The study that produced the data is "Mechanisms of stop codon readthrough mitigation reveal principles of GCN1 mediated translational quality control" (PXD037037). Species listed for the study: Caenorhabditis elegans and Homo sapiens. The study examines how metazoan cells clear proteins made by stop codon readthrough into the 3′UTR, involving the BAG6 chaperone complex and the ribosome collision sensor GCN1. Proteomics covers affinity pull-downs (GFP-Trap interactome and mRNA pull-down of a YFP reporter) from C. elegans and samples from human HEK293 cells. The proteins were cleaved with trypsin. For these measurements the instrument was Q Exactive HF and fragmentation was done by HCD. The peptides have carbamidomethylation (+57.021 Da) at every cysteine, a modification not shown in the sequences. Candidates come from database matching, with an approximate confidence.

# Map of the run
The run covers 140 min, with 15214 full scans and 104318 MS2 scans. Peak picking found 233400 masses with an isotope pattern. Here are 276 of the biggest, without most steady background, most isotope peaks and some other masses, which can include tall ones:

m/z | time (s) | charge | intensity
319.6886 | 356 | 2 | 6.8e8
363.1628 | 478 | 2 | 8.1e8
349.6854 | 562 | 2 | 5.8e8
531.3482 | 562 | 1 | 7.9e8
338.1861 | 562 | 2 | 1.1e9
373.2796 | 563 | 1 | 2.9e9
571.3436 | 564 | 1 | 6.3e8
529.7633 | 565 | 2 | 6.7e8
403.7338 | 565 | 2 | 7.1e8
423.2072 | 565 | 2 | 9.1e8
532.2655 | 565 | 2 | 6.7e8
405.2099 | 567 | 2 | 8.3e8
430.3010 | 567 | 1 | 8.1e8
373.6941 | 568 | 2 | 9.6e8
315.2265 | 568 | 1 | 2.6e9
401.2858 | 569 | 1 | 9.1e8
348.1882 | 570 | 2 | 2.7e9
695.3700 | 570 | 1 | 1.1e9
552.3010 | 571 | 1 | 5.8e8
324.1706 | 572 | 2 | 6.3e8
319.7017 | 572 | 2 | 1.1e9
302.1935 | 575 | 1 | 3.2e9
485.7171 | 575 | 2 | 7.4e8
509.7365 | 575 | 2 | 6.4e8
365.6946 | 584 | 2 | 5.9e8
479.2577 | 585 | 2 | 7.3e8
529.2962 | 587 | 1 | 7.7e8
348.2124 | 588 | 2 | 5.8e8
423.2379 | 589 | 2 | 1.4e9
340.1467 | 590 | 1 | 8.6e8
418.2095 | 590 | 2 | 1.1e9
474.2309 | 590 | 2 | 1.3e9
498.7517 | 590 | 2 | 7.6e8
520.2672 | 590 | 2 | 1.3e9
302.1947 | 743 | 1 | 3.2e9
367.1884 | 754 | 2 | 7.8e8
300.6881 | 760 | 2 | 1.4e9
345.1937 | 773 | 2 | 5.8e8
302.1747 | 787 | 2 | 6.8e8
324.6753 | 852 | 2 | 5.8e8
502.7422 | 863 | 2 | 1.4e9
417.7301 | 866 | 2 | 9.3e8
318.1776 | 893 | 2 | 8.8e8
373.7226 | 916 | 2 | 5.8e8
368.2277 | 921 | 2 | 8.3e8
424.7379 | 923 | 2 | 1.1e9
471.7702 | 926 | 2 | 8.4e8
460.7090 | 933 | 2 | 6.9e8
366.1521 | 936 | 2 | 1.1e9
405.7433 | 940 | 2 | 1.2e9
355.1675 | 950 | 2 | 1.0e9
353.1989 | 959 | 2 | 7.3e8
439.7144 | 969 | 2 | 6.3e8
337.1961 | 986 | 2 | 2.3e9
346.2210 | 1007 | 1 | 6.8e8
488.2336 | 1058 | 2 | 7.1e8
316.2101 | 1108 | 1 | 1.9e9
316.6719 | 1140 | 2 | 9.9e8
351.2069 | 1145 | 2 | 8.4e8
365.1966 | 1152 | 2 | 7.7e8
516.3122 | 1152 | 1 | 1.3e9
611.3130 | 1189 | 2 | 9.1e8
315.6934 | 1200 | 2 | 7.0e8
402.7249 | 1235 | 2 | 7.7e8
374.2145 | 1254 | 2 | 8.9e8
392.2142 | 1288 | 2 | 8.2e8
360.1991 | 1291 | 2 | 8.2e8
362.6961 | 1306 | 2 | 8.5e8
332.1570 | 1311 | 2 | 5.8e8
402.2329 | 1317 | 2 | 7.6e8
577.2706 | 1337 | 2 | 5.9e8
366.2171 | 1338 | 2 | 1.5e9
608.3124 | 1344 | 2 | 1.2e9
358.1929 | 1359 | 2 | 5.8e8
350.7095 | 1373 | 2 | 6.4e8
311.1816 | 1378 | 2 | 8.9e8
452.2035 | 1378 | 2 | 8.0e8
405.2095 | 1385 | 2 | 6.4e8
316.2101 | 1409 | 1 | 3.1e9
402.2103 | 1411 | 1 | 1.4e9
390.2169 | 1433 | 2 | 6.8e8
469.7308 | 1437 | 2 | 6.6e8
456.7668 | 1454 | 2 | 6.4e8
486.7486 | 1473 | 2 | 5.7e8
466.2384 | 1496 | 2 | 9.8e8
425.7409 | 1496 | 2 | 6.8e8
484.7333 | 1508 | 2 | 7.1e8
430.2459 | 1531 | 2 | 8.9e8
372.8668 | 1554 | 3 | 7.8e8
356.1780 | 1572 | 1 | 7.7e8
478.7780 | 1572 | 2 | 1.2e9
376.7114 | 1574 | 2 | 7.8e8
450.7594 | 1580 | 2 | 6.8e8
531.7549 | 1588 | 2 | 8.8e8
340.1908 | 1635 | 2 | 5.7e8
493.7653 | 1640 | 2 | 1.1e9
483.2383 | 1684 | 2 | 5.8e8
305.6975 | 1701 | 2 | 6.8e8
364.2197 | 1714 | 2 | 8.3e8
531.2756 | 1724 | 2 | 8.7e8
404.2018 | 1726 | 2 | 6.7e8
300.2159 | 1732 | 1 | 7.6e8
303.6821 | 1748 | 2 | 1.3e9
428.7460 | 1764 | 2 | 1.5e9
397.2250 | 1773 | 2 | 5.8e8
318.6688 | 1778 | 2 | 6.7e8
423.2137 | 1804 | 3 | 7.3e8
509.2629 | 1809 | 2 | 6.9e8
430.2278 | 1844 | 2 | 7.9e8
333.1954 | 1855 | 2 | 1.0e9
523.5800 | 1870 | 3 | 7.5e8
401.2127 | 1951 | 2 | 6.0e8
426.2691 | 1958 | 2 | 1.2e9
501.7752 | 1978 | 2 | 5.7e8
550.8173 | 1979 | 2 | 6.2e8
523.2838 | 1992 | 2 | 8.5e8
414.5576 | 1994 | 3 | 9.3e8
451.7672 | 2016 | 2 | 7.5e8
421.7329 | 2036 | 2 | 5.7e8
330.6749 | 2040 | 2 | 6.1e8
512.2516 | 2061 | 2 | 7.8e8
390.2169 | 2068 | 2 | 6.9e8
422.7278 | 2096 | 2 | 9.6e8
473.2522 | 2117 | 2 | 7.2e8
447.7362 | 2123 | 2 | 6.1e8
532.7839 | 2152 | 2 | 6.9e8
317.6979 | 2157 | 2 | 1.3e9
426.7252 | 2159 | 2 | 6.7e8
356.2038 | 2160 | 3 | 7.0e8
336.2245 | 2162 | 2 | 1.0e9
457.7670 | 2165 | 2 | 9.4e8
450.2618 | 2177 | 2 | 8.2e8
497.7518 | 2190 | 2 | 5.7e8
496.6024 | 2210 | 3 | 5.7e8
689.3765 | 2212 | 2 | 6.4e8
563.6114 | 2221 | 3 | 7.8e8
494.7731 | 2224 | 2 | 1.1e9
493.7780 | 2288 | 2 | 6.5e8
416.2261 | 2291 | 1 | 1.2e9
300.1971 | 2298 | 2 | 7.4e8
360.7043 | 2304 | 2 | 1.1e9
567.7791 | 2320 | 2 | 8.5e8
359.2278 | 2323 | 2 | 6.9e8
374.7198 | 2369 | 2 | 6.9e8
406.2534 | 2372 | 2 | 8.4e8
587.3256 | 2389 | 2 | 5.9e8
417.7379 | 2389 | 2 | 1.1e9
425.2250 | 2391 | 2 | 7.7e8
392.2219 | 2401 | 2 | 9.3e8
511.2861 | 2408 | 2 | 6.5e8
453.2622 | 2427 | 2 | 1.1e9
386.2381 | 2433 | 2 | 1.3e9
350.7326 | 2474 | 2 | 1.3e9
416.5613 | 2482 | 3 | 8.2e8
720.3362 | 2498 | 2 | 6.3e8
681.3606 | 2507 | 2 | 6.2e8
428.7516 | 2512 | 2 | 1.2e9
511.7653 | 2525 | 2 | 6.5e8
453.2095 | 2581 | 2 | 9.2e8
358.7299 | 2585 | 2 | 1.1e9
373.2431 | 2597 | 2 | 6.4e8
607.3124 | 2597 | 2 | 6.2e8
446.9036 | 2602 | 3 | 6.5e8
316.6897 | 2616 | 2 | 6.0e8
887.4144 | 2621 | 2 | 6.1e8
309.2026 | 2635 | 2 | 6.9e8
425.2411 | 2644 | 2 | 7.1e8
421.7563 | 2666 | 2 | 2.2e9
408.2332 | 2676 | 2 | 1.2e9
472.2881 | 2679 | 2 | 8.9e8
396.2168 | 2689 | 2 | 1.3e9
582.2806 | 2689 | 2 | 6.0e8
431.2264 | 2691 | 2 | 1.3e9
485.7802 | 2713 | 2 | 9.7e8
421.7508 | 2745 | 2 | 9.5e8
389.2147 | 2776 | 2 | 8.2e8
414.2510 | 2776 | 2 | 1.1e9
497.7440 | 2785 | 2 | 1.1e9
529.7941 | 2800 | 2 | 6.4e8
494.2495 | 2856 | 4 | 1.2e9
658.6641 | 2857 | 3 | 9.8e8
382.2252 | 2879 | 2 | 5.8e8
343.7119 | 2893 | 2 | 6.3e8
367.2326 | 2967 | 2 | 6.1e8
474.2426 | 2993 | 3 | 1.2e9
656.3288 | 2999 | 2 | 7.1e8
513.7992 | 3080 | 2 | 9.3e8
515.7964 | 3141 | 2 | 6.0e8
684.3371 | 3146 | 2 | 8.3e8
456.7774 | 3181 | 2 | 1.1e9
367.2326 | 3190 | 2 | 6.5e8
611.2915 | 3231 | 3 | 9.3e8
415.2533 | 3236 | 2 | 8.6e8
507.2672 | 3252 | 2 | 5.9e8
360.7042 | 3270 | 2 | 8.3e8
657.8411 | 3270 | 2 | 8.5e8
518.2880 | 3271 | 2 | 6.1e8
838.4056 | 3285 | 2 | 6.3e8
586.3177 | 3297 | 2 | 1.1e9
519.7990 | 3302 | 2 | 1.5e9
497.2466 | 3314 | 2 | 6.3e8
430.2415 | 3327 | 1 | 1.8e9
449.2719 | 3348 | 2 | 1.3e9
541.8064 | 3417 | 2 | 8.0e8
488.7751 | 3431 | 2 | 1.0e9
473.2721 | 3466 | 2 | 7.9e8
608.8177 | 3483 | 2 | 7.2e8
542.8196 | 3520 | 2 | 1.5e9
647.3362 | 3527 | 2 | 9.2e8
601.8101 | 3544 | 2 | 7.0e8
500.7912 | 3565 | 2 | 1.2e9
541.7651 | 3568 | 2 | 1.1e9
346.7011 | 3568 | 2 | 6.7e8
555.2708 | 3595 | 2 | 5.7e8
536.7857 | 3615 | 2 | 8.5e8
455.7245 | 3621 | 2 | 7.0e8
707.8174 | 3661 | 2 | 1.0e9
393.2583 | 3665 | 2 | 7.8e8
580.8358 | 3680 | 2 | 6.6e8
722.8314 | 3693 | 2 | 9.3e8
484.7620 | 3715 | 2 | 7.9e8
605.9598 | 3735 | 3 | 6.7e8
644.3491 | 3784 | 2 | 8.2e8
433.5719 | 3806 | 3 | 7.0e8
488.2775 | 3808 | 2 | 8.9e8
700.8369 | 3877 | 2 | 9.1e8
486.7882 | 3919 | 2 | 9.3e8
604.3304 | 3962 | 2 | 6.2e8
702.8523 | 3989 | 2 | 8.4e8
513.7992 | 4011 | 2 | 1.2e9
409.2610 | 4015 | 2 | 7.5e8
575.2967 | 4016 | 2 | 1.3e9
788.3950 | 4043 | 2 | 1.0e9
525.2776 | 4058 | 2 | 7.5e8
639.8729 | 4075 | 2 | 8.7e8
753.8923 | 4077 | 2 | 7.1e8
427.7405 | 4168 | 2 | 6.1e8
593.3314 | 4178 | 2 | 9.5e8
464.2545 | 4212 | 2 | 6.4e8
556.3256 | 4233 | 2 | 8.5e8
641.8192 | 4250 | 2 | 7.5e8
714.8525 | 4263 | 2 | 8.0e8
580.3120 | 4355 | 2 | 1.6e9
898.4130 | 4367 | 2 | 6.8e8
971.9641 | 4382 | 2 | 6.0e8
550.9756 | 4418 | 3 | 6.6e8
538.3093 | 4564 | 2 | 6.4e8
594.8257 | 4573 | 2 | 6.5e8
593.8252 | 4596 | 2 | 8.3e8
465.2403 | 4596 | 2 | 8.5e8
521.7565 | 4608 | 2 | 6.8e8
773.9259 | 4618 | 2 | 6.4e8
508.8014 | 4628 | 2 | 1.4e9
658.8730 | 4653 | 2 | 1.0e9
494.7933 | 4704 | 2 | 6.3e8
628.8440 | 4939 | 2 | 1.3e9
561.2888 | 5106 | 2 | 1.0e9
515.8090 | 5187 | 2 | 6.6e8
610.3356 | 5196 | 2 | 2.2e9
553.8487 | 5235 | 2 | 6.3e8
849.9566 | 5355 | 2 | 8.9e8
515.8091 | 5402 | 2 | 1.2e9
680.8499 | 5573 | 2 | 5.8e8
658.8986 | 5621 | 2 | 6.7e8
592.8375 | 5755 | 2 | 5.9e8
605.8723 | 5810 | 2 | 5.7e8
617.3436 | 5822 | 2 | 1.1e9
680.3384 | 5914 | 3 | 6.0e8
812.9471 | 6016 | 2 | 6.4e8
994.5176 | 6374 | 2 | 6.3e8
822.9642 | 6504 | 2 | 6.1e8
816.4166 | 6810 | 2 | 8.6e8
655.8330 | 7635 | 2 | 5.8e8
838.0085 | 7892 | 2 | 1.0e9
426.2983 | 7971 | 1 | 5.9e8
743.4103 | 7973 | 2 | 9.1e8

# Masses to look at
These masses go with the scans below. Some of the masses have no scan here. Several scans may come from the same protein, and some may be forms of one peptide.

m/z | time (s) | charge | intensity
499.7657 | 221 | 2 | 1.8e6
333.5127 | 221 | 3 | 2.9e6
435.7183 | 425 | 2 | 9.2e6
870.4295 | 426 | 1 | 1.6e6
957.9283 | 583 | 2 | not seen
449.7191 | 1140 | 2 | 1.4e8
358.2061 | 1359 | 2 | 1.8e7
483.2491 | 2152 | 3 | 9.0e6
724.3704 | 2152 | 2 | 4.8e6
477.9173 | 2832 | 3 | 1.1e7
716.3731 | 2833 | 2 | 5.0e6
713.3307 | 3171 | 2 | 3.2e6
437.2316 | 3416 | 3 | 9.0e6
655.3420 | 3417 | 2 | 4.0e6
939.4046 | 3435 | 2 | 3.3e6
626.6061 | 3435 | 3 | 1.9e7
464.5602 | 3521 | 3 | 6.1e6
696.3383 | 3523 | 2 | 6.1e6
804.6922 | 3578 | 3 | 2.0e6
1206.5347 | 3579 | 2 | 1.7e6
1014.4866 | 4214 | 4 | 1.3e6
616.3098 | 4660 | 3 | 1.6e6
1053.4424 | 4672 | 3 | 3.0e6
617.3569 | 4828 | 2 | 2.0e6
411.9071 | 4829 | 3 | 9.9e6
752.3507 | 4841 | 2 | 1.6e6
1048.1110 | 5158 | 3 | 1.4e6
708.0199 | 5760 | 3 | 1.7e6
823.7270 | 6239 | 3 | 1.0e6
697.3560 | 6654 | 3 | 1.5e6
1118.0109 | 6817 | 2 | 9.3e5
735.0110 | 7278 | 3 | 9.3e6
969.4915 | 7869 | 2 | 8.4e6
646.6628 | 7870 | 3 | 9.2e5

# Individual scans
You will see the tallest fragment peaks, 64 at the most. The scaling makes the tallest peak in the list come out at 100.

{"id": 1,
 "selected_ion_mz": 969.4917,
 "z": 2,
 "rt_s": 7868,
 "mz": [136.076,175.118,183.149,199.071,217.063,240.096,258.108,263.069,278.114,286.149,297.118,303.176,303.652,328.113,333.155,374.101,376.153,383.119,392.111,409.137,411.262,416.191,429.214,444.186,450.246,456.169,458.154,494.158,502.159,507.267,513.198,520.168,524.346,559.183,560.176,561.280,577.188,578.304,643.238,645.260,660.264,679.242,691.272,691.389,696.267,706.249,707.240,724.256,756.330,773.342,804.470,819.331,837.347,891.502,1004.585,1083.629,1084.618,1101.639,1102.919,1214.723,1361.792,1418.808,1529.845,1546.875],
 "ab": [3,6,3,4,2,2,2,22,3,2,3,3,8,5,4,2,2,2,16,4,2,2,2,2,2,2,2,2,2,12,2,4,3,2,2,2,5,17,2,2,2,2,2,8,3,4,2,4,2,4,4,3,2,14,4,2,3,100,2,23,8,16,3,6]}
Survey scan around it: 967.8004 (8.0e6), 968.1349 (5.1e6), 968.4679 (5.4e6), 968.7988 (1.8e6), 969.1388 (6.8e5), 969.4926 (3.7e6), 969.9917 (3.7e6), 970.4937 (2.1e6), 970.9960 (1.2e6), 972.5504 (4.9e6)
Peak labels: {"y1+": 175.118, "b2-CH4SO+": 199.071, "int EQ-H2O": 240.096, "int EQ": 258.108, "b2+": 263.069, "y2-NH3+": 286.149, "y2+": 303.176, "b3-CH4SO+": 328.113, "int QGF": 333.155, "b3-H2O+": 374.101, "b3+": 392.111, "int LPIS": 411.262, "y3+": 450.246, "b4-CH4SO+": 456.169, "b4-H2O+": 502.159, "y4+": 507.267, "b4+": 520.168, "int PISLI": 524.346, "b5-H2O+": 559.183, "y5-NH3+": 561.280, "b5+": 577.188, "y5+": 578.304, "b6-CH4SO+": 660.264, "y6+": 691.389, "a6+": 696.267, "b6-H2O+": 706.249, "b6-NH3+": 707.240, "b6+": 724.256, "b7-CH4SO+": 773.342, "y7+": 804.470, "b7-H2O+": 819.331, "b7+": 837.347, "y8+": 891.502, "y9+": 1004.585, "y10-H2O+": 1083.629, "y10-NH3+": 1084.618, "y10+": 1101.639, "y11+": 1214.723, "y12+": 1361.792, "y13+": 1418.808, "y14-NH3+": 1529.845, "y14+": 1546.875}
Match: M(+15.99)DEQGFLPISLIAGFQR (confidence 0.99)

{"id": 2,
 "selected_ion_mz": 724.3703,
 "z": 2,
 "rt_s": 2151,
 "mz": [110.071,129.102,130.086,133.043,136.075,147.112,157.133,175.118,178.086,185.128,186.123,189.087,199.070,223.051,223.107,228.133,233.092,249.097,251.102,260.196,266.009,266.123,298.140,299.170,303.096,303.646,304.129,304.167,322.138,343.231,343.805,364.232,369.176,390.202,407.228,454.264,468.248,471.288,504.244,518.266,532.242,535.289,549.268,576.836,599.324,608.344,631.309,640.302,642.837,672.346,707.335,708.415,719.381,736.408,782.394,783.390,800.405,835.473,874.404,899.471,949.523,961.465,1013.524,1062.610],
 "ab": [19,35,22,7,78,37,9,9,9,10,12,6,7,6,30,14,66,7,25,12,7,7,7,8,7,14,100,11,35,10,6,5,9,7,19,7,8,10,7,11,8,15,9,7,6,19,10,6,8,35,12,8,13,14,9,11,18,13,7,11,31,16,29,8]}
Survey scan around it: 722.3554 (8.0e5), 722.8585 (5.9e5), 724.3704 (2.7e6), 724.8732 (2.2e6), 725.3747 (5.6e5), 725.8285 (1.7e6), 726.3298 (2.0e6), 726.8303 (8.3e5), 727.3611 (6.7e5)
Peak labels: {"immonium H": 110.071, "y1-H2O+": 129.102, "y1-NH3+": 130.086, "immonium Y": 136.075, "y1+": 147.112, "int AL-CO": 157.133, "int AL": 185.128, "a2+": 223.107, "int LN": 228.133, "b2-H2O+": 233.092, "b2+": 251.102, "y2+": 260.196, "int QH": 266.123, "int ALN": 299.170, "b3-H2O+": 304.129, "b3+": 322.138, "y3-CH4SO+": 343.231, "y3-NH3+": 390.202, "y3+": 407.228, "y4-CH4SO+": 471.288, "y4-NH3+": 518.266, "b5-NH3+": 532.242, "y4+": 535.289, "b5+": 549.268, "y10++": 599.324, "b6-NH3+": 631.309, "y11++": 642.837, "y5+": 672.346, "y6-CH4SO+": 736.408, "y6-NH3+": 783.390, "y6+": 800.405, "y7-CH4SO+": 835.473, "y7+": 899.471, "y8-CH4SO+": 949.523, "y8+": 1013.524}
Match: YSALNVQHQM(+15.99)LK (confidence 0.99)

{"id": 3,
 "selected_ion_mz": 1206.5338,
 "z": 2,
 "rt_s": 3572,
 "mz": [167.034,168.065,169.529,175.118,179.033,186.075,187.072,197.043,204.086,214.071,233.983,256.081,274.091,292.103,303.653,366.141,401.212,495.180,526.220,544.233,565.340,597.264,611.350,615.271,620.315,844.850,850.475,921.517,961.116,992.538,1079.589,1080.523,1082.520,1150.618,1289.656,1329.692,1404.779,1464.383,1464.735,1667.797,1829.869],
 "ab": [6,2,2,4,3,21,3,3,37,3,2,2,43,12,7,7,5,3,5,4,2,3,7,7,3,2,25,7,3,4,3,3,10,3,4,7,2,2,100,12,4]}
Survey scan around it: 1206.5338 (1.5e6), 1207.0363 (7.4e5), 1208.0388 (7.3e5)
Peak labels: {"HexNAc-2H2O": 168.065, "y1+": 175.118, "HexNAc-H2O": 186.075, "b2+": 187.072, "HexNAc": 204.086, "NeuAc-H2O": 274.091, "NeuAc": 292.103, "HexHexNAc": 366.141, "y3+": 401.212, "b6-H2O+": 526.220, "b6+": 544.233, "b7-H2O+": 597.264, "y5+": 611.350, "b7+": 615.271, "y8+": 850.475, "y9+": 921.517, "y10+": 992.538, "y11+": 1079.589, "y12+": 1150.618, "Y0+": 1464.735}
Match: DAQAS(+947.32)AAPAAPLPER (confidence 0.90)

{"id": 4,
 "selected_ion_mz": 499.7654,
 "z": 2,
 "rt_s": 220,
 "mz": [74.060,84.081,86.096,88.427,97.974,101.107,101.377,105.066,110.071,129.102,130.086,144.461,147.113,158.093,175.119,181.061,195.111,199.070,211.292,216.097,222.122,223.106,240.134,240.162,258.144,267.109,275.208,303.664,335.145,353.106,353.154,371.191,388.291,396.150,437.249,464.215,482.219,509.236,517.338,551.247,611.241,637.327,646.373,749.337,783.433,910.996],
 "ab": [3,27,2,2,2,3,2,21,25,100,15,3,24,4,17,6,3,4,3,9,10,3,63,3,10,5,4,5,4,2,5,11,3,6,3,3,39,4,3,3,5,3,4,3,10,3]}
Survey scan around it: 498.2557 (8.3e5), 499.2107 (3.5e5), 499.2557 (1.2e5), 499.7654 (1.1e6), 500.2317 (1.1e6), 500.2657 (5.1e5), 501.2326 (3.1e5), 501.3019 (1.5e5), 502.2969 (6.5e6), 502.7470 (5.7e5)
Peak labels: {"immonium K-NH3": 84.081, "immonium L/I": 86.096, "immonium K": 101.107, "immonium H": 110.071, "y1-H2O+": 129.102, "y1-NH3+": 130.086, "y1+": 147.113, "b2-NH3+": 199.070, "b2+": 216.097, "y2+": 275.208, "b3-H2O+": 335.145, "b3+": 353.154, "y3+": 388.291, "int HEE": 396.150, "int HEEL": 509.236, "y4+": 517.338, "b5+": 611.241, "y5+": 646.373, "y6+": 783.433}
Match: SQHEELKK (confidence 0.99)

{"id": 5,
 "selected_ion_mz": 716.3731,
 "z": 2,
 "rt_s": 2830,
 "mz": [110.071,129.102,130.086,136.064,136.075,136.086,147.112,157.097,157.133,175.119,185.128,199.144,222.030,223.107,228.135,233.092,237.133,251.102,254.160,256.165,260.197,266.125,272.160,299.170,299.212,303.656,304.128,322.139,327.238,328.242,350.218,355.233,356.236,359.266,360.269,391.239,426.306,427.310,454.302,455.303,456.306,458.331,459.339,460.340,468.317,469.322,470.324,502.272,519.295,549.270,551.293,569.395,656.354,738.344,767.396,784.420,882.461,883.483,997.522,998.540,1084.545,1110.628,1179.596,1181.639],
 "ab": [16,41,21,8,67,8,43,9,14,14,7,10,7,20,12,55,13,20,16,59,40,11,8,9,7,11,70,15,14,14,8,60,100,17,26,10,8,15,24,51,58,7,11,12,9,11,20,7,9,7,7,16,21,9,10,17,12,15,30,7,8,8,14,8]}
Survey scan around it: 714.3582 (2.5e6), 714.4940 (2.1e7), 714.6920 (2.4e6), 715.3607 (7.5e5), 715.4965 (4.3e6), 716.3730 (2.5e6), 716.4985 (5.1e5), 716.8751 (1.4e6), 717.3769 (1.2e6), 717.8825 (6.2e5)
Relative to scan 2, the neutral mass is about 15.99 Da lighter. Shared peaks include scan 2's b2+, b3+, b5+, y1+ and y2+. Shifted by that mass: scan 2's y3+ to 391.239, y4+ to 519.295, y5+ to 656.354, y6+ to 784.420, y7+ to 883.483.
Peak labels: {"immonium H": 110.071, "y1-H2O+": 129.102, "y1-NH3+": 130.086, "immonium Y": 136.075, "y1+": 147.112, "a2+": 223.107, "b2-H2O+": 233.092, "b2+": 251.102, "y2+": 260.197, "int SAL": 272.160, "int ALN": 299.170, "b3-H2O+": 304.128, "b3+": 322.139, "y3+": 391.239, "y4-NH3+": 502.272, "y4+": 519.295, "b5+": 549.270, "y5+": 656.354, "y6+": 784.420, "y7+": 883.483, "y8+": 997.522, "y10+": 1181.639}
Match: YSALNVQHQMLK (confidence 0.99)

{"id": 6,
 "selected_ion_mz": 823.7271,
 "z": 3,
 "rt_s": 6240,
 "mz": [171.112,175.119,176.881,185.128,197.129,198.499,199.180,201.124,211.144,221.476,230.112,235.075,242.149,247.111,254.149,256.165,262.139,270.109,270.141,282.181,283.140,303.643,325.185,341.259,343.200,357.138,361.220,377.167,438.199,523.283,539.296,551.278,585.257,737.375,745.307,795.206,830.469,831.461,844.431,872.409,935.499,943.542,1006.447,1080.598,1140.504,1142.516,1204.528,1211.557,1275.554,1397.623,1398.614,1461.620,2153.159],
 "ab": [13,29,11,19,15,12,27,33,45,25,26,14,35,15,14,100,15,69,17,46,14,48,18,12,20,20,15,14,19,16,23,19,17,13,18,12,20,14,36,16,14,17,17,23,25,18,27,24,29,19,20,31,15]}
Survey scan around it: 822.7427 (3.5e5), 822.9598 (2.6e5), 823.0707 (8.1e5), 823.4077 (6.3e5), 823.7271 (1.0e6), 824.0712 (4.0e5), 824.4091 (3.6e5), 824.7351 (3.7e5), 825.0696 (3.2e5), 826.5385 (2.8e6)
Peak labels: {"int AGL": 242.149, "b3+": 256.165, "y2+": 262.139, "int PGD": 270.109, "int PAI": 282.181, "int SPGD": 357.138, "y3+": 377.167, "int PGDPA": 438.199, "int PAIWA": 539.296, "int PGDPAI": 551.278, "y5+": 585.257, "y6+": 745.307, "y19++": 1006.447, "y11-CH4SO+": 1140.504, "y11+": 1204.528, "y12+": 1275.554, "y13-CH4SO+": 1397.623, "y13+": 1461.620}
Match: AALLSPGDPAIWAGLM(+15.99)AACHADDK selected as M+2 (confidence 0.90)

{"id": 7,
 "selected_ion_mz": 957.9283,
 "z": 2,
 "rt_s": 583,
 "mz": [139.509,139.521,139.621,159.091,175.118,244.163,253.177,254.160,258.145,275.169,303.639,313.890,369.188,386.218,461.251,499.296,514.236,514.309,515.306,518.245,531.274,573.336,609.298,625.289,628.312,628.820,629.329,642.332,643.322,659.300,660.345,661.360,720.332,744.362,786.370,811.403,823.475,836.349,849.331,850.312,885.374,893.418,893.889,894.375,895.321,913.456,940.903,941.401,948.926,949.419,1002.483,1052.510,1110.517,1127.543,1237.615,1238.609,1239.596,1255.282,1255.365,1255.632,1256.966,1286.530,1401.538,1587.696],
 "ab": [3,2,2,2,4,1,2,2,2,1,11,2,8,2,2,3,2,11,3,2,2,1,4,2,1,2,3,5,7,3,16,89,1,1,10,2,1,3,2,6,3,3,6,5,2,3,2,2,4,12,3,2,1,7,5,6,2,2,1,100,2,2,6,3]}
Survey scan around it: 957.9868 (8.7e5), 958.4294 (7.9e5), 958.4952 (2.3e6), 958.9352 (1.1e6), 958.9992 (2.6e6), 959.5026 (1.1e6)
Peak labels: {"y2+": 244.163, "y4+": 514.309, "y10++": 628.820, "y5+": 629.329, "y6+": 744.362, "y13++": 786.370, "b14++": 836.349, "precursor-H2O++": 948.926, "precursor-NH3++": 949.419, "y10-H2O+": 1238.609, "y10-NH3+": 1239.596, "b11+": 1286.530, "b12+": 1401.538}
Match: NNDGEEQEVRDDNRPK (confidence 0.90)

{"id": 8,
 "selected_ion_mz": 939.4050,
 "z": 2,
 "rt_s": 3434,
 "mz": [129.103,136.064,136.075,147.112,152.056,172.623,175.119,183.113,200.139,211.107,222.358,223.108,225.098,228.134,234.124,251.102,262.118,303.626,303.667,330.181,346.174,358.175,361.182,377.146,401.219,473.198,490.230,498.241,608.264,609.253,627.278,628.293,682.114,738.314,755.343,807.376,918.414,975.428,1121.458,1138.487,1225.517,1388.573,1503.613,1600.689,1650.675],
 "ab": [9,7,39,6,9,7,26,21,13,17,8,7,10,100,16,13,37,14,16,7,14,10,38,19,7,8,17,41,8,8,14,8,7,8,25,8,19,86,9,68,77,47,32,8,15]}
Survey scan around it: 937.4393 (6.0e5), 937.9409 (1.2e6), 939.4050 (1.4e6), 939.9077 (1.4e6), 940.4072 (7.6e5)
Peak labels: {"immonium Y": 136.075, "y1+": 175.119, "a2+": 200.139, "b2-NH3+": 211.107, "int YS-CO": 223.108, "b2+": 228.134, "int NF-CO": 234.124, "int YS": 251.102, "int NF": 262.118, "b3-NH3+": 358.175, "y3+": 361.182, "int NFD": 377.146, "b4-NH3+": 473.198, "b4+": 490.230, "y4+": 498.241, "y5+": 627.278, "y6-NH3+": 738.314, "y6+": 755.343, "y7+": 918.414, "y8+": 975.428, "y9-NH3+": 1121.458, "y9+": 1138.487, "y10+": 1225.517, "y11+": 1388.573, "y12+": 1503.613, "y13+": 1650.675}
Match: LNFDYSYGYQEHGER (confidence 0.99)

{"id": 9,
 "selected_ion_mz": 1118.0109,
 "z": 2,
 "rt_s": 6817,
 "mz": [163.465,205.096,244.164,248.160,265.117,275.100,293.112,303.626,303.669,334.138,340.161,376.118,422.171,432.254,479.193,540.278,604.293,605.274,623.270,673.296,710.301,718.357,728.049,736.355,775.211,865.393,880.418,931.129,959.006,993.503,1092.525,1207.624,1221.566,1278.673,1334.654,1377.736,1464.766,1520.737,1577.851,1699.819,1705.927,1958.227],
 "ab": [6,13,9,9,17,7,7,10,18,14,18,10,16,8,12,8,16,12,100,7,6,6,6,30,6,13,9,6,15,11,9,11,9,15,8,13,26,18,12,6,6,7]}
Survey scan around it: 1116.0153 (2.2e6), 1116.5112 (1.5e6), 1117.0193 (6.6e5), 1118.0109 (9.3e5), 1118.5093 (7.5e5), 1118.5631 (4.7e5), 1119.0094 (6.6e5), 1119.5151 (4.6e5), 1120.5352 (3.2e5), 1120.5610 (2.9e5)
Peak labels: {"int FG": 205.096, "y2+": 248.160, "a2+": 265.117, "b2-H2O+": 275.100, "b2+": 293.112, "int FGE": 334.138, "int P(+15.99)M(+15.99)D": 376.118, "b3-H2O+": 422.171, "b4-H2O+": 479.193, "y5+": 623.270, "y6-H2O+": 718.357, "y6+": 736.355, "y7+": 865.393, "y9+": 1092.525, "y10+": 1221.566, "y11+": 1334.654, "y13+": 1520.737}
Match: EYFGAFGEIENIELP(+15.99)M(+15.99)DTK (confidence 0.75) / another sequence or form (confidence 0.25)

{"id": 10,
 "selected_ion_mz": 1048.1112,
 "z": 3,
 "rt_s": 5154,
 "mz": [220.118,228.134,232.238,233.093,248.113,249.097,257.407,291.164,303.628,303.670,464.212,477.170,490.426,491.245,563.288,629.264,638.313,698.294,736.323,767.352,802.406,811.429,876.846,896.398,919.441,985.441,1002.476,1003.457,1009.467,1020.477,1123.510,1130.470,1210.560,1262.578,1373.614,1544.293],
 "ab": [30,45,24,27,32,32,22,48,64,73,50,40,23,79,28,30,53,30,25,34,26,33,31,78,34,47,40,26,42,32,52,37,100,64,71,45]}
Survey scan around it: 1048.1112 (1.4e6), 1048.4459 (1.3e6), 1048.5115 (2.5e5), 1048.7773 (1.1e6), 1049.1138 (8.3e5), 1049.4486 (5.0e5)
Peak labels: {"int NI": 228.134, "int TM": 233.093, "b2-H2O+": 248.113, "b2-NH3+": 249.097, "y3+": 291.164, "y5+": 491.245, "b6-NH3+": 629.264, "y6+": 638.313, "b13++": 698.294, "y7+": 767.352, "b16-NH3++": 876.846, "y8+": 896.398, "b9+": 919.441, "b10-H2O+": 1002.476, "b10-NH3+": 1003.457, "y9+": 1009.467, "b10+": 1020.477, "y10+": 1123.510, "y11+": 1210.560, "y12+": 1373.614}
Match: QHPPADSSVTMEDMNEYSNIEEFAEGSK (confidence 0.90)

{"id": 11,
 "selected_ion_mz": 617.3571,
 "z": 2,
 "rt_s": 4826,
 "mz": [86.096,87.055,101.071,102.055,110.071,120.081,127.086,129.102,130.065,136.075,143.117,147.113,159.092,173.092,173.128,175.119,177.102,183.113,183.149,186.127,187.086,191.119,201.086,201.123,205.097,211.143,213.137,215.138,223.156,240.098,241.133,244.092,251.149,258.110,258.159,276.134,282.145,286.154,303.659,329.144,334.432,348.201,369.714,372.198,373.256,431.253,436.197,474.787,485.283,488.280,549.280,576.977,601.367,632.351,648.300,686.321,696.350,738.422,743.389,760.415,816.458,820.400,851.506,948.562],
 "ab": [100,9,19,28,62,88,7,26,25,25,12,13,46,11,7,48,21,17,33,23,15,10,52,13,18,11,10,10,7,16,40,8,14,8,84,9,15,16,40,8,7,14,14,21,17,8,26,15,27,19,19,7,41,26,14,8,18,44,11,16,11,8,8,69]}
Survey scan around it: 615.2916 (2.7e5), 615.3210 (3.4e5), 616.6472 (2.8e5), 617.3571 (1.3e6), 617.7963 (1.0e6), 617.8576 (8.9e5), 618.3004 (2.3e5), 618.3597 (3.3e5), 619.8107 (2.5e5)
Peak labels: {"immonium L/I": 86.096, "immonium H": 110.071, "immonium W": 159.092, "y1+": 175.119, "a2+": 258.159, "b2+": 286.154, "int PLH": 348.201, "y6++": 369.714, "y3+": 373.256, "y8++": 474.787, "y4+": 488.280, "y5+": 601.367, "y6+": 738.422, "y7+": 851.506, "y8+": 948.562}
Match: WVPLHLDVVR (confidence 0.99)

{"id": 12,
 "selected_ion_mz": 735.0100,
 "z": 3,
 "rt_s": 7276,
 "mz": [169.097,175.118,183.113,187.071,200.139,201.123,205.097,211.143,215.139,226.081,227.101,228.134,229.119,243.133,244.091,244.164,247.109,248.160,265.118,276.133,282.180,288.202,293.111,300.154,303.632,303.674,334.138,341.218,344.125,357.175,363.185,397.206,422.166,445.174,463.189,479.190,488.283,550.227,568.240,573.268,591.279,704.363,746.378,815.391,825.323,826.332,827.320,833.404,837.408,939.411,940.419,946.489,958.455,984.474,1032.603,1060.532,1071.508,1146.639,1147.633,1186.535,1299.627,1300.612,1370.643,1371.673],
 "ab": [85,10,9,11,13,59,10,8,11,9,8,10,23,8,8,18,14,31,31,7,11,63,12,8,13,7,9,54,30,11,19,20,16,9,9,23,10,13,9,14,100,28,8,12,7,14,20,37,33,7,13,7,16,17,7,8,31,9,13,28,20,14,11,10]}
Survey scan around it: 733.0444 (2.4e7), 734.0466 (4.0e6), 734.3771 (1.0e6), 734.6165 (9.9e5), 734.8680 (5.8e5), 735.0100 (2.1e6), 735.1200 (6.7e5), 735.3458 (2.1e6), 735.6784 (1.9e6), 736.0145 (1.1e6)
Peak labels: {"y2+": 248.160, "a2+": 265.118, "int FGA": 276.133, "b2+": 293.111, "int GEI": 300.154, "int FGE": 334.138, "int PMD": 344.125, "int IEN": 357.175, "y3+": 363.185, "b3-H2O+": 422.166, "int PMDT": 445.174, "b4-H2O+": 479.190, "b5-H2O+": 550.227, "b5+": 568.240, "y5-H2O+": 573.268, "y5+": 591.279, "y6+": 704.363, "y7-H2O+": 815.391, "y7+": 833.404, "y8+": 946.489, "y9+": 1060.532}
Match: EYFGAFGEIENIELPMDTK (confidence 0.99)

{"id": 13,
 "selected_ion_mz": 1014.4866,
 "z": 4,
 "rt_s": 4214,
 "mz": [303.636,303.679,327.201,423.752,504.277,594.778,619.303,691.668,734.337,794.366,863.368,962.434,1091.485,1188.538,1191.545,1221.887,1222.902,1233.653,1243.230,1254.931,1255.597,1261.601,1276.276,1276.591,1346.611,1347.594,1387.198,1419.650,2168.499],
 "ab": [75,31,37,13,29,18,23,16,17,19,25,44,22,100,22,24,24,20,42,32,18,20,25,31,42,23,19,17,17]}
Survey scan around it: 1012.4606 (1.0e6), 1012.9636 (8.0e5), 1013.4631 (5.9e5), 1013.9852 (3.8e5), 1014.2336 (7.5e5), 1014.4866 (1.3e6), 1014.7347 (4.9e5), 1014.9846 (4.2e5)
Peak labels: {"b3+": 327.201, "y4+": 504.277, "y10++": 594.778, "y5+": 619.303, "y6+": 734.337, "y7+": 863.368, "y8+": 962.434, "y9+": 1091.485, "y10+": 1188.538, "y12+": 1346.611}
Match: NLVGETNEETSM(+15.99)RNPDRPTHLSLVSAPEVEDDSLER selected as M+2 (confidence 0.80) / another sequence or form (confidence 0.20)

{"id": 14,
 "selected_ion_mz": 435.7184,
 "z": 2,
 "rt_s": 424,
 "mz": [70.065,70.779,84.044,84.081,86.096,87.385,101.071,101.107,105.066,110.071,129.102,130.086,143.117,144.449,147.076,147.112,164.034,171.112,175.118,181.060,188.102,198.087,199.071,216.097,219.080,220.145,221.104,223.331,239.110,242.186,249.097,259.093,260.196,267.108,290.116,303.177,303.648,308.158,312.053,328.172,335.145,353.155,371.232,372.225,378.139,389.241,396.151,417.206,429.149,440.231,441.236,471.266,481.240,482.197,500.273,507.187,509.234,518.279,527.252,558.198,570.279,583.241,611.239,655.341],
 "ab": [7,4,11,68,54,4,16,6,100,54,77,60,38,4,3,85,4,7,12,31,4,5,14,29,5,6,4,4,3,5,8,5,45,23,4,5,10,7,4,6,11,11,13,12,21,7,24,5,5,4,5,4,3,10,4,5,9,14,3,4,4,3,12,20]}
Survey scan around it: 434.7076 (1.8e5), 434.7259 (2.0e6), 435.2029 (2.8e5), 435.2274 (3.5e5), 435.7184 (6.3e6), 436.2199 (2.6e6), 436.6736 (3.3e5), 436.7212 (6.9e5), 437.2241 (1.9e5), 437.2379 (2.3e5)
Relative to scan 4, this peptide measures about 128.09 Da lighter. The peaks in common include scan 4's b2+, b3+, b5+ and y1+. Shifted by that mass: that scan's y3+ to 260.196 (y2+ here), y4+ to 389.241 (y3+ here), y5+ to 518.279 (y4+ here), y6+ to 655.341 (y5+ here).
Peak labels: {"immonium E-H2O": 84.044, "immonium K-NH3": 84.081, "immonium L/I": 86.096, "immonium Q": 101.071, "immonium K": 101.107, "immonium H": 110.071, "y1-H2O+": 129.102, "y1-NH3+": 130.086, "y1+": 147.112, "a2+": 188.102, "b2-H2O+": 198.087, "b2-NH3+": 199.071, "b2+": 216.097, "y2-H2O+": 242.186, "int HE-H2O": 249.097, "int EE": 259.093, "y2+": 260.196, "int HE": 267.108, "y5++": 328.172, "b3-H2O+": 335.145, "b3+": 353.155, "y3-H2O+": 371.232, "int HEE-H2O": 378.139, "y3+": 389.241, "int HEE": 396.151, "b4+": 482.197, "y4-H2O+": 500.273, "int HEEL": 509.234, "y4+": 518.279, "a5+": 583.241, "b5+": 611.239, "y5+": 655.341}
Match: SQHEELK (confidence 0.99)

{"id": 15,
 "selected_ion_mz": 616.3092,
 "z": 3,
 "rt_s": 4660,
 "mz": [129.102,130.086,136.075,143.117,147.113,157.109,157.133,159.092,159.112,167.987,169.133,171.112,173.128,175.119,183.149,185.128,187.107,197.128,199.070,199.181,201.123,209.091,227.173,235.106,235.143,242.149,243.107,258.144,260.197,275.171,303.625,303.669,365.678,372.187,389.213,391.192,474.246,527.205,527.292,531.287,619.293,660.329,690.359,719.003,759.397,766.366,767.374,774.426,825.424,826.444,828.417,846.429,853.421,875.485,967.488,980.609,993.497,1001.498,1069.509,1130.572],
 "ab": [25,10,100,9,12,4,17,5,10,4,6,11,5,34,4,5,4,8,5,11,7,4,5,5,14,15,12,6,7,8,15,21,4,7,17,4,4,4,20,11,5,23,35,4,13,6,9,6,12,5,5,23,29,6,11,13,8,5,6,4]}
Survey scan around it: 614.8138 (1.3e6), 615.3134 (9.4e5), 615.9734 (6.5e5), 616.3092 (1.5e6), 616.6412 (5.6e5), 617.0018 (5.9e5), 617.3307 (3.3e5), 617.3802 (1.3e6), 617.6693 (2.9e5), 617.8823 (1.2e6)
Peak labels: {"immonium Y": 136.075, "y1-H2O+": 157.109, "int SV-CO": 159.112, "y1+": 175.119, "int SV": 187.107, "int FS": 235.106, "int QI": 242.149, "b4+": 527.292, "y4+": 531.287, "y5+": 660.329, "b5+": 690.359, "y6+": 759.397, "a6+": 825.424, "y7-H2O+": 828.417, "y7+": 846.429, "b6+": 853.421, "y8+": 993.497, "b8-H2O+": 1069.509}
Match: RQIEYYFSVENLER selected as M+1 (confidence 0.99)

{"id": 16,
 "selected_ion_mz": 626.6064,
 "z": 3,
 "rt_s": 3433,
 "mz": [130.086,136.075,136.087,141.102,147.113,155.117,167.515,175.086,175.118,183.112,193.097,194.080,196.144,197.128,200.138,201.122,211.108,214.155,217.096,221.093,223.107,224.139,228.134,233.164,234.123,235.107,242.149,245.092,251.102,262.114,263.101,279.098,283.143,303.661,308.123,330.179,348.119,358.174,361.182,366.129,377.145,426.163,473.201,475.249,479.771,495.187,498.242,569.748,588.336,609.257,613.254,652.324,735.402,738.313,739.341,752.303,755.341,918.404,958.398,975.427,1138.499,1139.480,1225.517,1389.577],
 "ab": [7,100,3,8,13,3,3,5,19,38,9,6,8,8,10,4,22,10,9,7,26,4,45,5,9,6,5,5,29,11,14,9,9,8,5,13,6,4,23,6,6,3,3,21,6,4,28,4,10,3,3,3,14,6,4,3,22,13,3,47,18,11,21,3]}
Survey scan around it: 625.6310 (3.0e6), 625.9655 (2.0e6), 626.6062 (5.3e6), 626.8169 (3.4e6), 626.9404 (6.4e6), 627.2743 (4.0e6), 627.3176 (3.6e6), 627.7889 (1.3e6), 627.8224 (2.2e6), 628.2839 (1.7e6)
The same neutral mass as scan 8, at another charge and at about the same time. Recurring here: scan 8's y1+, y3+, y4+, y6+, y7+, y8+, y9+ and y10+.
Peak labels: {"immonium Y": 136.075, "y1+": 175.118, "int YG-CO": 193.097, "a2+": 200.138, "b2-NH3+": 211.108, "int YG": 221.093, "int YS-CO": 223.107, "b2+": 228.134, "int FD-CO": 235.107, "int YS": 251.102, "int FD": 263.101, "int DY": 279.098, "int SYG": 308.123, "int DYS-H2O": 348.119, "b3-NH3+": 358.174, "y3+": 361.182, "int DYS": 366.129, "int NFD": 377.145, "int FDY": 426.163, "b4-NH3+": 473.201, "y4+": 498.242, "y9++": 569.748, "y6-NH3+": 738.313, "y12++": 752.303, "y6+": 755.341, "y7+": 918.404, "y8-NH3+": 958.398, "y8+": 975.427, "y9+": 1138.499, "y10+": 1225.517}
Match: LNFDYSYGYQEHGER (confidence 0.99)

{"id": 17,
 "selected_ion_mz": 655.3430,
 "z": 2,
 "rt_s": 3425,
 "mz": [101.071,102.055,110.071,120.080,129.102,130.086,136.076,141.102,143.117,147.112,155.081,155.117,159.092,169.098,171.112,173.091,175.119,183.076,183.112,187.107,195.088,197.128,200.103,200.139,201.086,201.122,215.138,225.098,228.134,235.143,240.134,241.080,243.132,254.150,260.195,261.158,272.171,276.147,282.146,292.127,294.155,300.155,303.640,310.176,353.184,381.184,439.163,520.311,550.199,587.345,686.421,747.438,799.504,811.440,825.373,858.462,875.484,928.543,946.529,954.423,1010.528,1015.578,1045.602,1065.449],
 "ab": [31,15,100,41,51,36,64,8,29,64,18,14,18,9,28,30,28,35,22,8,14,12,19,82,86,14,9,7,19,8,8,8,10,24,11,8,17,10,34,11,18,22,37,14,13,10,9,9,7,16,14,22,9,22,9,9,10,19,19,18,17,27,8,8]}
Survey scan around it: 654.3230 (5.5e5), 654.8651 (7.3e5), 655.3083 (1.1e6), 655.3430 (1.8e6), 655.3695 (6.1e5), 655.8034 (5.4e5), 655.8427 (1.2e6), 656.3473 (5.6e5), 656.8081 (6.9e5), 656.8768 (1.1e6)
Peak labels: {"immonium Q": 101.071, "a1+": 102.055, "y1-H2O+": 129.102, "y1-NH3+": 130.086, "immonium Y": 136.076, "y1+": 147.112, "a2+": 173.091, "b2-H2O+": 183.076, "b2+": 201.086, "y2+": 260.195, "b3-H2O+": 282.146, "b3+": 300.155, "b4-H2O+": 353.184, "int YQM(+15.99)": 439.163, "y4+": 520.311, "y6-CH4SO+": 747.438, "y6+": 811.440, "y8-CH4SO+": 946.529, "y8+": 1010.528, "y9-CH4SO+": 1045.602}
Match: EAVAQYQM(+15.99)IIK (confidence 0.99)

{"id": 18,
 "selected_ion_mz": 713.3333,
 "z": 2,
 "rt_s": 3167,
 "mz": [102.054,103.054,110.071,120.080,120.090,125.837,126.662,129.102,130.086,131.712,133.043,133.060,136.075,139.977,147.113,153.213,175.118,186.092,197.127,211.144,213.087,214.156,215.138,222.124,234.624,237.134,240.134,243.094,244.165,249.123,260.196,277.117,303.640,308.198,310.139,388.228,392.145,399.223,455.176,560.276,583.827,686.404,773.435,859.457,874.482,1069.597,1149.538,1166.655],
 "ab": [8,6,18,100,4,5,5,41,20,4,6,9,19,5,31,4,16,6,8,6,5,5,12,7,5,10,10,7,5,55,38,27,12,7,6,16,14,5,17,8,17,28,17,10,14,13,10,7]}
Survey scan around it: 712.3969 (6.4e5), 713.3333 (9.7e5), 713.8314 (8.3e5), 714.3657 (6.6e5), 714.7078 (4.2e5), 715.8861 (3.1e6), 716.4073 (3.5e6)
Peak labels: {"immonium E": 102.054, "immonium F": 120.080, "y1-H2O+": 129.102, "y1-NH3+": 130.086, "immonium C(cam)": 133.043, "y1+": 147.113, "a2+": 249.123, "y2+": 260.196, "b2+": 277.117, "b3+": 392.145, "y6+": 686.404, "y7+": 773.435, "y8+": 874.482, "y10+": 1149.538}
Match: FEDCTSPETVIK (confidence 0.99)

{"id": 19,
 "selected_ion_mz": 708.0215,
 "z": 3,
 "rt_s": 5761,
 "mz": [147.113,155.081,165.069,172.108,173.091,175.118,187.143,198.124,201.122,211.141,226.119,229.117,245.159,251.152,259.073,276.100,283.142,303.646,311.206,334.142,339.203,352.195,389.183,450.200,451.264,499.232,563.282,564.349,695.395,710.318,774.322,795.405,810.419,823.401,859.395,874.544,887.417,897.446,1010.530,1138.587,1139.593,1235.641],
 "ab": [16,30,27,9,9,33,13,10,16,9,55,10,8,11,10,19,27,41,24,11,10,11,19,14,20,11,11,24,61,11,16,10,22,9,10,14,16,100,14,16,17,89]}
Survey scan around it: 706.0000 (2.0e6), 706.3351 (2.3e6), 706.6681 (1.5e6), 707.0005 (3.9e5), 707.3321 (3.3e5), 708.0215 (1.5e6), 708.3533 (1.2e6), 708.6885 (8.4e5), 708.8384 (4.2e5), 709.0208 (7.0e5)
Peak labels: {"int PG": 155.081, "y1+": 175.118, "int IS": 201.122, "int PGA": 226.119, "int HL": 251.152, "b2-NH3+": 259.073, "b2+": 276.100, "int LPGA": 339.203, "int THL": 352.195, "b3+": 389.183, "y3+": 451.264, "int IM(+15.99)TH": 499.232, "y4+": 564.349, "b6+": 774.322, "y6+": 810.419, "y7+": 897.446, "y8+": 1010.530, "y10+": 1138.587, "y10+ M+1": 1139.593, "y11+": 1235.641}
Match: M(+15.99)QIM(+15.99)THLPGAISDMIYIR (confidence 0.99)

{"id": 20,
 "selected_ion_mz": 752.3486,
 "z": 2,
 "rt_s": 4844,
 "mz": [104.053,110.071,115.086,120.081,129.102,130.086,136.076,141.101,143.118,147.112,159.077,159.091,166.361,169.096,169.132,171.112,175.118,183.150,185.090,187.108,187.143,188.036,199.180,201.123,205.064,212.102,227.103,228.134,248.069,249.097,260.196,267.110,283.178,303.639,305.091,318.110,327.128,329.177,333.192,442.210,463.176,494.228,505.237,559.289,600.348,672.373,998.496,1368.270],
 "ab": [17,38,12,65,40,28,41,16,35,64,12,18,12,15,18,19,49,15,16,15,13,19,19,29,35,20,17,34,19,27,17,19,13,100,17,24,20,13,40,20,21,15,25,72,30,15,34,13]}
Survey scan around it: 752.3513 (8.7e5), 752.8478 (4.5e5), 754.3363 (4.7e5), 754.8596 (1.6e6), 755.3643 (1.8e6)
Peak labels: {"immonium M": 104.053, "y1-H2O+": 129.102, "y1-NH3+": 130.086, "a2+": 143.118, "y1+": 147.112, "immonium W": 159.091, "b2+": 171.112, "b3+": 228.134, "int PND": 327.128, "y2+": 333.192, "b5-CH4SO+": 442.210, "y4+": 559.289, "y5+": 672.373, "y8+": 998.496}
Match: GIGMM(+15.99)PNDIPEWK (confidence 0.90) / GIGM(+15.99)MPNDIPEWK (confidence 0.10)
Positional isomers that this scan does not fully resolve.

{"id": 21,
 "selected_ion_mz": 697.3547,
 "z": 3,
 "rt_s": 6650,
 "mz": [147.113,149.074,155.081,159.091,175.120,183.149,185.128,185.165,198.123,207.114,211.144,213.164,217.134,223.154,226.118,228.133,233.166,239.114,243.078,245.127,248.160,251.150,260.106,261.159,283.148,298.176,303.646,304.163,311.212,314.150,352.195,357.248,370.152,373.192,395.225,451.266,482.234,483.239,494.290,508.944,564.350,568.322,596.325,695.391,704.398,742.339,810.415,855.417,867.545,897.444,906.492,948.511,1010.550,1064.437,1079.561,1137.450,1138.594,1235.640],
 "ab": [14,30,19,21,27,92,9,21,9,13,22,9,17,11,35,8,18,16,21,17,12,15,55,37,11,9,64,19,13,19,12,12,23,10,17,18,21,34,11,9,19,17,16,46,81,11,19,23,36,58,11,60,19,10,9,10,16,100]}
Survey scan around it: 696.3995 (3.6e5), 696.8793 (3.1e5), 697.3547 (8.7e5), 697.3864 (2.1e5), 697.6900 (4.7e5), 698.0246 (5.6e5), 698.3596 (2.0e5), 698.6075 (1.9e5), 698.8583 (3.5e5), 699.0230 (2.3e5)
Against scan 19, this peptide measures about 32.00 Da lighter. Recurring here: that scan's y1+, y3+, y4+, y6+, y7+, y8+, y10+ and y11+. Moved by the same mass: that scan's b6+ to 742.339.
Peak labels: {"y1+": 175.120, "int PGA": 226.118, "b2-NH3+": 243.078, "b2+": 260.106, "int MTH": 370.152, "b3+": 373.192, "y3+": 451.266, "int IMTH": 483.239, "y4+": 564.350, "y5+": 695.391, "b6+": 742.339, "y6+": 810.415, "b7+": 855.417, "y7+": 897.444, "y8+": 1010.550, "y10+": 1138.594, "y11+": 1235.640}
Match: MQIMTHLPGAISDMIYIR (confidence 0.99)

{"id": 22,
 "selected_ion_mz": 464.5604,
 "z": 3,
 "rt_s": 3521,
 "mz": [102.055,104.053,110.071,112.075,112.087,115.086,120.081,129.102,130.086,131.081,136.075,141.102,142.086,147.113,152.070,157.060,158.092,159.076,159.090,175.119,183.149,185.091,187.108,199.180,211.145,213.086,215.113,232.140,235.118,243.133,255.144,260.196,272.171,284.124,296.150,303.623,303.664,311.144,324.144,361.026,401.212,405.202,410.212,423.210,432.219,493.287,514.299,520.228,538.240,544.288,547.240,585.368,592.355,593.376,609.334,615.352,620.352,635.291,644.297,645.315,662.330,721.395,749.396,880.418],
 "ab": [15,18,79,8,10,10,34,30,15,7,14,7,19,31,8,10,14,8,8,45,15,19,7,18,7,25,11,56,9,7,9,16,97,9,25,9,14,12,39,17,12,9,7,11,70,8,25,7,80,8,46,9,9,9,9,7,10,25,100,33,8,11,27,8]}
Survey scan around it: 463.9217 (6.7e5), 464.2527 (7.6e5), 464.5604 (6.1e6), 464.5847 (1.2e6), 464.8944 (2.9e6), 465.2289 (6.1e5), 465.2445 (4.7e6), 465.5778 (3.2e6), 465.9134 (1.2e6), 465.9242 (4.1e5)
Peak labels: {"immonium E": 102.055, "immonium H": 110.071, "immonium R-NH3": 112.087, "y1-NH3+": 158.092, "immonium W": 159.090, "y1+": 175.119, "int PL-CO": 183.149, "int DP-CO": 185.091, "int PL": 211.145, "int DP": 213.086, "y2-NH3+": 215.113, "y2+": 232.140, "int PDA": 284.124, "a2+": 296.150, "b2+": 324.144, "b3-H2O+": 405.202, "b3+": 423.210, "y4+": 432.219, "b4-H2O+": 520.228, "b4+": 538.240, "y5+": 547.240, "b5+": 635.291, "y6+": 644.297}
Match: HWVDPLPDAEGR (confidence 0.99)

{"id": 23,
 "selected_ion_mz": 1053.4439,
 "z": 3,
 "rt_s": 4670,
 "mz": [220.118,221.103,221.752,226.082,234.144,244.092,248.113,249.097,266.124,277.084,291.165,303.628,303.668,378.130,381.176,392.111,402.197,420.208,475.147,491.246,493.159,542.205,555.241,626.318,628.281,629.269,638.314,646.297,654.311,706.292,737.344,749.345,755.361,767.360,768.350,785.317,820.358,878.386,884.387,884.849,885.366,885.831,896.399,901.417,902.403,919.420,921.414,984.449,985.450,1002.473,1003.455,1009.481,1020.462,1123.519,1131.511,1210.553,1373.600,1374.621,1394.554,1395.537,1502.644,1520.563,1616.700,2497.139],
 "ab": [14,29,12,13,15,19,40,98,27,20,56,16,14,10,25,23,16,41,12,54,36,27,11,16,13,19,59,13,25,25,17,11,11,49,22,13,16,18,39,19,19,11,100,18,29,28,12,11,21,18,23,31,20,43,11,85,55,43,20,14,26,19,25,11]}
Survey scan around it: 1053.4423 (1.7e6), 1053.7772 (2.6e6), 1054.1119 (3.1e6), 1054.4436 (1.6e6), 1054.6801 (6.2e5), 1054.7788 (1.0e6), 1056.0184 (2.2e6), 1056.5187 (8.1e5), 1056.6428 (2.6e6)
Against scan 10, this peptide measures about 16.00 Da heavier. Shared peaks include scan 10's y5+, y6+, y7+, y8+, y9+, y10+, y11+ and y12+. Shifted by that mass, divided by the ion's charge: scan 10's b13++ to 706.292.
Peak labels: {"int NE-H2O": 226.082, "y2+": 234.144, "int NE": 244.092, "b2-H2O+": 248.113, "b2-NH3+": 249.097, "b2+": 266.124, "int M(+15.99)E": 277.084, "y3+": 291.165, "int TM(+15.99)E": 378.130, "int PPAD": 381.176, "int M(+15.99)ED": 392.111, "y4-H2O+": 402.197, "y4+": 420.208, "y5+": 491.246, "int TM(+15.99)ED": 493.159, "int PPADSS": 555.241, "b6-H2O+": 628.281, "b6-NH3+": 629.269, "y6+": 638.314, "b6+": 646.297, "b13++": 706.292, "y7-H2O+": 749.345, "y7+": 767.360, "b8+": 820.358, "y8-H2O+": 878.386, "b16-NH3++": 884.849, "y8+": 896.399, "b9-H2O+": 901.417, "b9-NH3+": 902.403, "b9+": 919.420, "b10-H2O+": 1002.473, "b10-NH3+": 1003.455, "y9+": 1009.481, "b10+": 1020.462, "y10+": 1123.519, "y11+": 1210.553, "y12+": 1373.600, "b13-NH3+": 1394.554, "y13+": 1502.644, "y14+": 1616.700}
Match: QHPPADSSVTM(+15.99)EDMNEYSNIEEFAEGSK (confidence 0.95)

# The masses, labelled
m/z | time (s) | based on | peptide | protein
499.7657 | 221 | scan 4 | SQHEELKK | GOLIM4
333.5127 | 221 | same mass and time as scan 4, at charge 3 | SQHEELKK | GOLIM4
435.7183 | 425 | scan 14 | SQHEELK | GOLIM4
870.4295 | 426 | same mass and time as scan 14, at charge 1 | SQHEELK | GOLIM4
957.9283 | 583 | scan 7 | NNDGEEQEVRDDNRPK | GOLIM4
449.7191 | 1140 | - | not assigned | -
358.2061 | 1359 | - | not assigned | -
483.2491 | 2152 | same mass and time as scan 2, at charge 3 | YSALNVQHQM(+15.99)LK | GOLIM4
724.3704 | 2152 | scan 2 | YSALNVQHQM(+15.99)LK | GOLIM4
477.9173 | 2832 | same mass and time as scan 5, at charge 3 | YSALNVQHQMLK | GOLIM4
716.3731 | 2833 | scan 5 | YSALNVQHQMLK | GOLIM4
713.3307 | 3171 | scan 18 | FEDCTSPETVIK | DHX8
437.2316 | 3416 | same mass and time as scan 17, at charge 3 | EAVAQYQM(+15.99)IIK | SKIC3
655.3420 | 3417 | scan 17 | EAVAQYQM(+15.99)IIK | SKIC3
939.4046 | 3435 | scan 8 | LNFDYSYGYQEHGER | LARP1B
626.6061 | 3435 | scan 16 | LNFDYSYGYQEHGER | LARP1B
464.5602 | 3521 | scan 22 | HWVDPLPDAEGR | DHX8
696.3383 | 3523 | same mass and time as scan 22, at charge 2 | HWVDPLPDAEGR | DHX8
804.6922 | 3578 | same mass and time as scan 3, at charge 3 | DAQAS(+947.32)AAPAAPLPER | SLC29A1
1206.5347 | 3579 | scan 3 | DAQAS(+947.32)AAPAAPLPER | SLC29A1
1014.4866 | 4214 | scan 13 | NLVGETNEETSM(+15.99)RNPDRPTHLSLVSAPEVEDDSLER selected as M+2 (uncertain) | DHX8, if the peptide is right
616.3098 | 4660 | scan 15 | RQIEYYFSVENLER selected as M+1 | LARP1B
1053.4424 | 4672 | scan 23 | QHPPADSSVTM(+15.99)EDMNEYSNIEEFAEGSK | HNRNPDL
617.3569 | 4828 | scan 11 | WVPLHLDVVR | LARP1B
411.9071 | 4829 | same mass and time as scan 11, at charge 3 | WVPLHLDVVR | LARP1B
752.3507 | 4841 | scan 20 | GIGMM(+15.99)PNDIPEWK (site uncertain) | DHX8
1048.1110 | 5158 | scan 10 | QHPPADSSVTMEDMNEYSNIEEFAEGSK | HNRNPDL
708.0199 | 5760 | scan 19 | M(+15.99)QIM(+15.99)THLPGAISDMIYIR | BDH1
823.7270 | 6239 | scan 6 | AALLSPGDPAIWAGLM(+15.99)AACHADDK selected as M+2 | SKIC3
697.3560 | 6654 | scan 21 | MQIMTHLPGAISDMIYIR | BDH1
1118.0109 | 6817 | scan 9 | EYFGAFGEIENIELP(+15.99)M(+15.99)DTK (uncertain) | HNRNPDL, if the peptide is right
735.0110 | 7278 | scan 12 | EYFGAFGEIENIELPMDTK | HNRNPDL
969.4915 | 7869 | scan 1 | M(+15.99)DEQGFLPISLIAGFQR | LARP1B
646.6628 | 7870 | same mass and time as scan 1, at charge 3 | M(+15.99)DEQGFLPISLIAGFQR | LARP1B

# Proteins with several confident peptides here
- Scans 1, 8, 11, 15 and 16: 4 peptides of La-related protein 1B (LARP1B, Q659C4, Homo sapiens). These scans cover residues 78-87, 168-182, 221-234 and 242-258 of its 914 residues.
- Scans 2, 4, 5, 7 and 14: 4 peptides of Golgi integral membrane protein 4 (GOLIM4, O00461, Homo sapiens). These scans cover residues 111-130 and 652-667 of its 696 residues.
- Scans 6 and 17: 2 peptides of Superkiller complex protein 3 (SKIC3, Q6PGP7, Homo sapiens). These scans cover residues 650-660 and 1262-1285 of its 1564 residues.
- Scans 10, 12 and 23: 2 peptides of Heterogeneous nuclear ribonucleoprotein D-like (HNRNPDL, O14979, Homo sapiens). These scans cover residues 110-137 and 251-269 of its 420 residues. Scan 9 may belong here too.
- Scans 18, 20 and 22: 3 peptides of ATP-dependent RNA helicase DHX8 (DHX8, Q14562, Homo sapiens). These scans cover residues 508-519, 527-539 and 648-659 of its 1220 residues. Scan 13 may belong here too.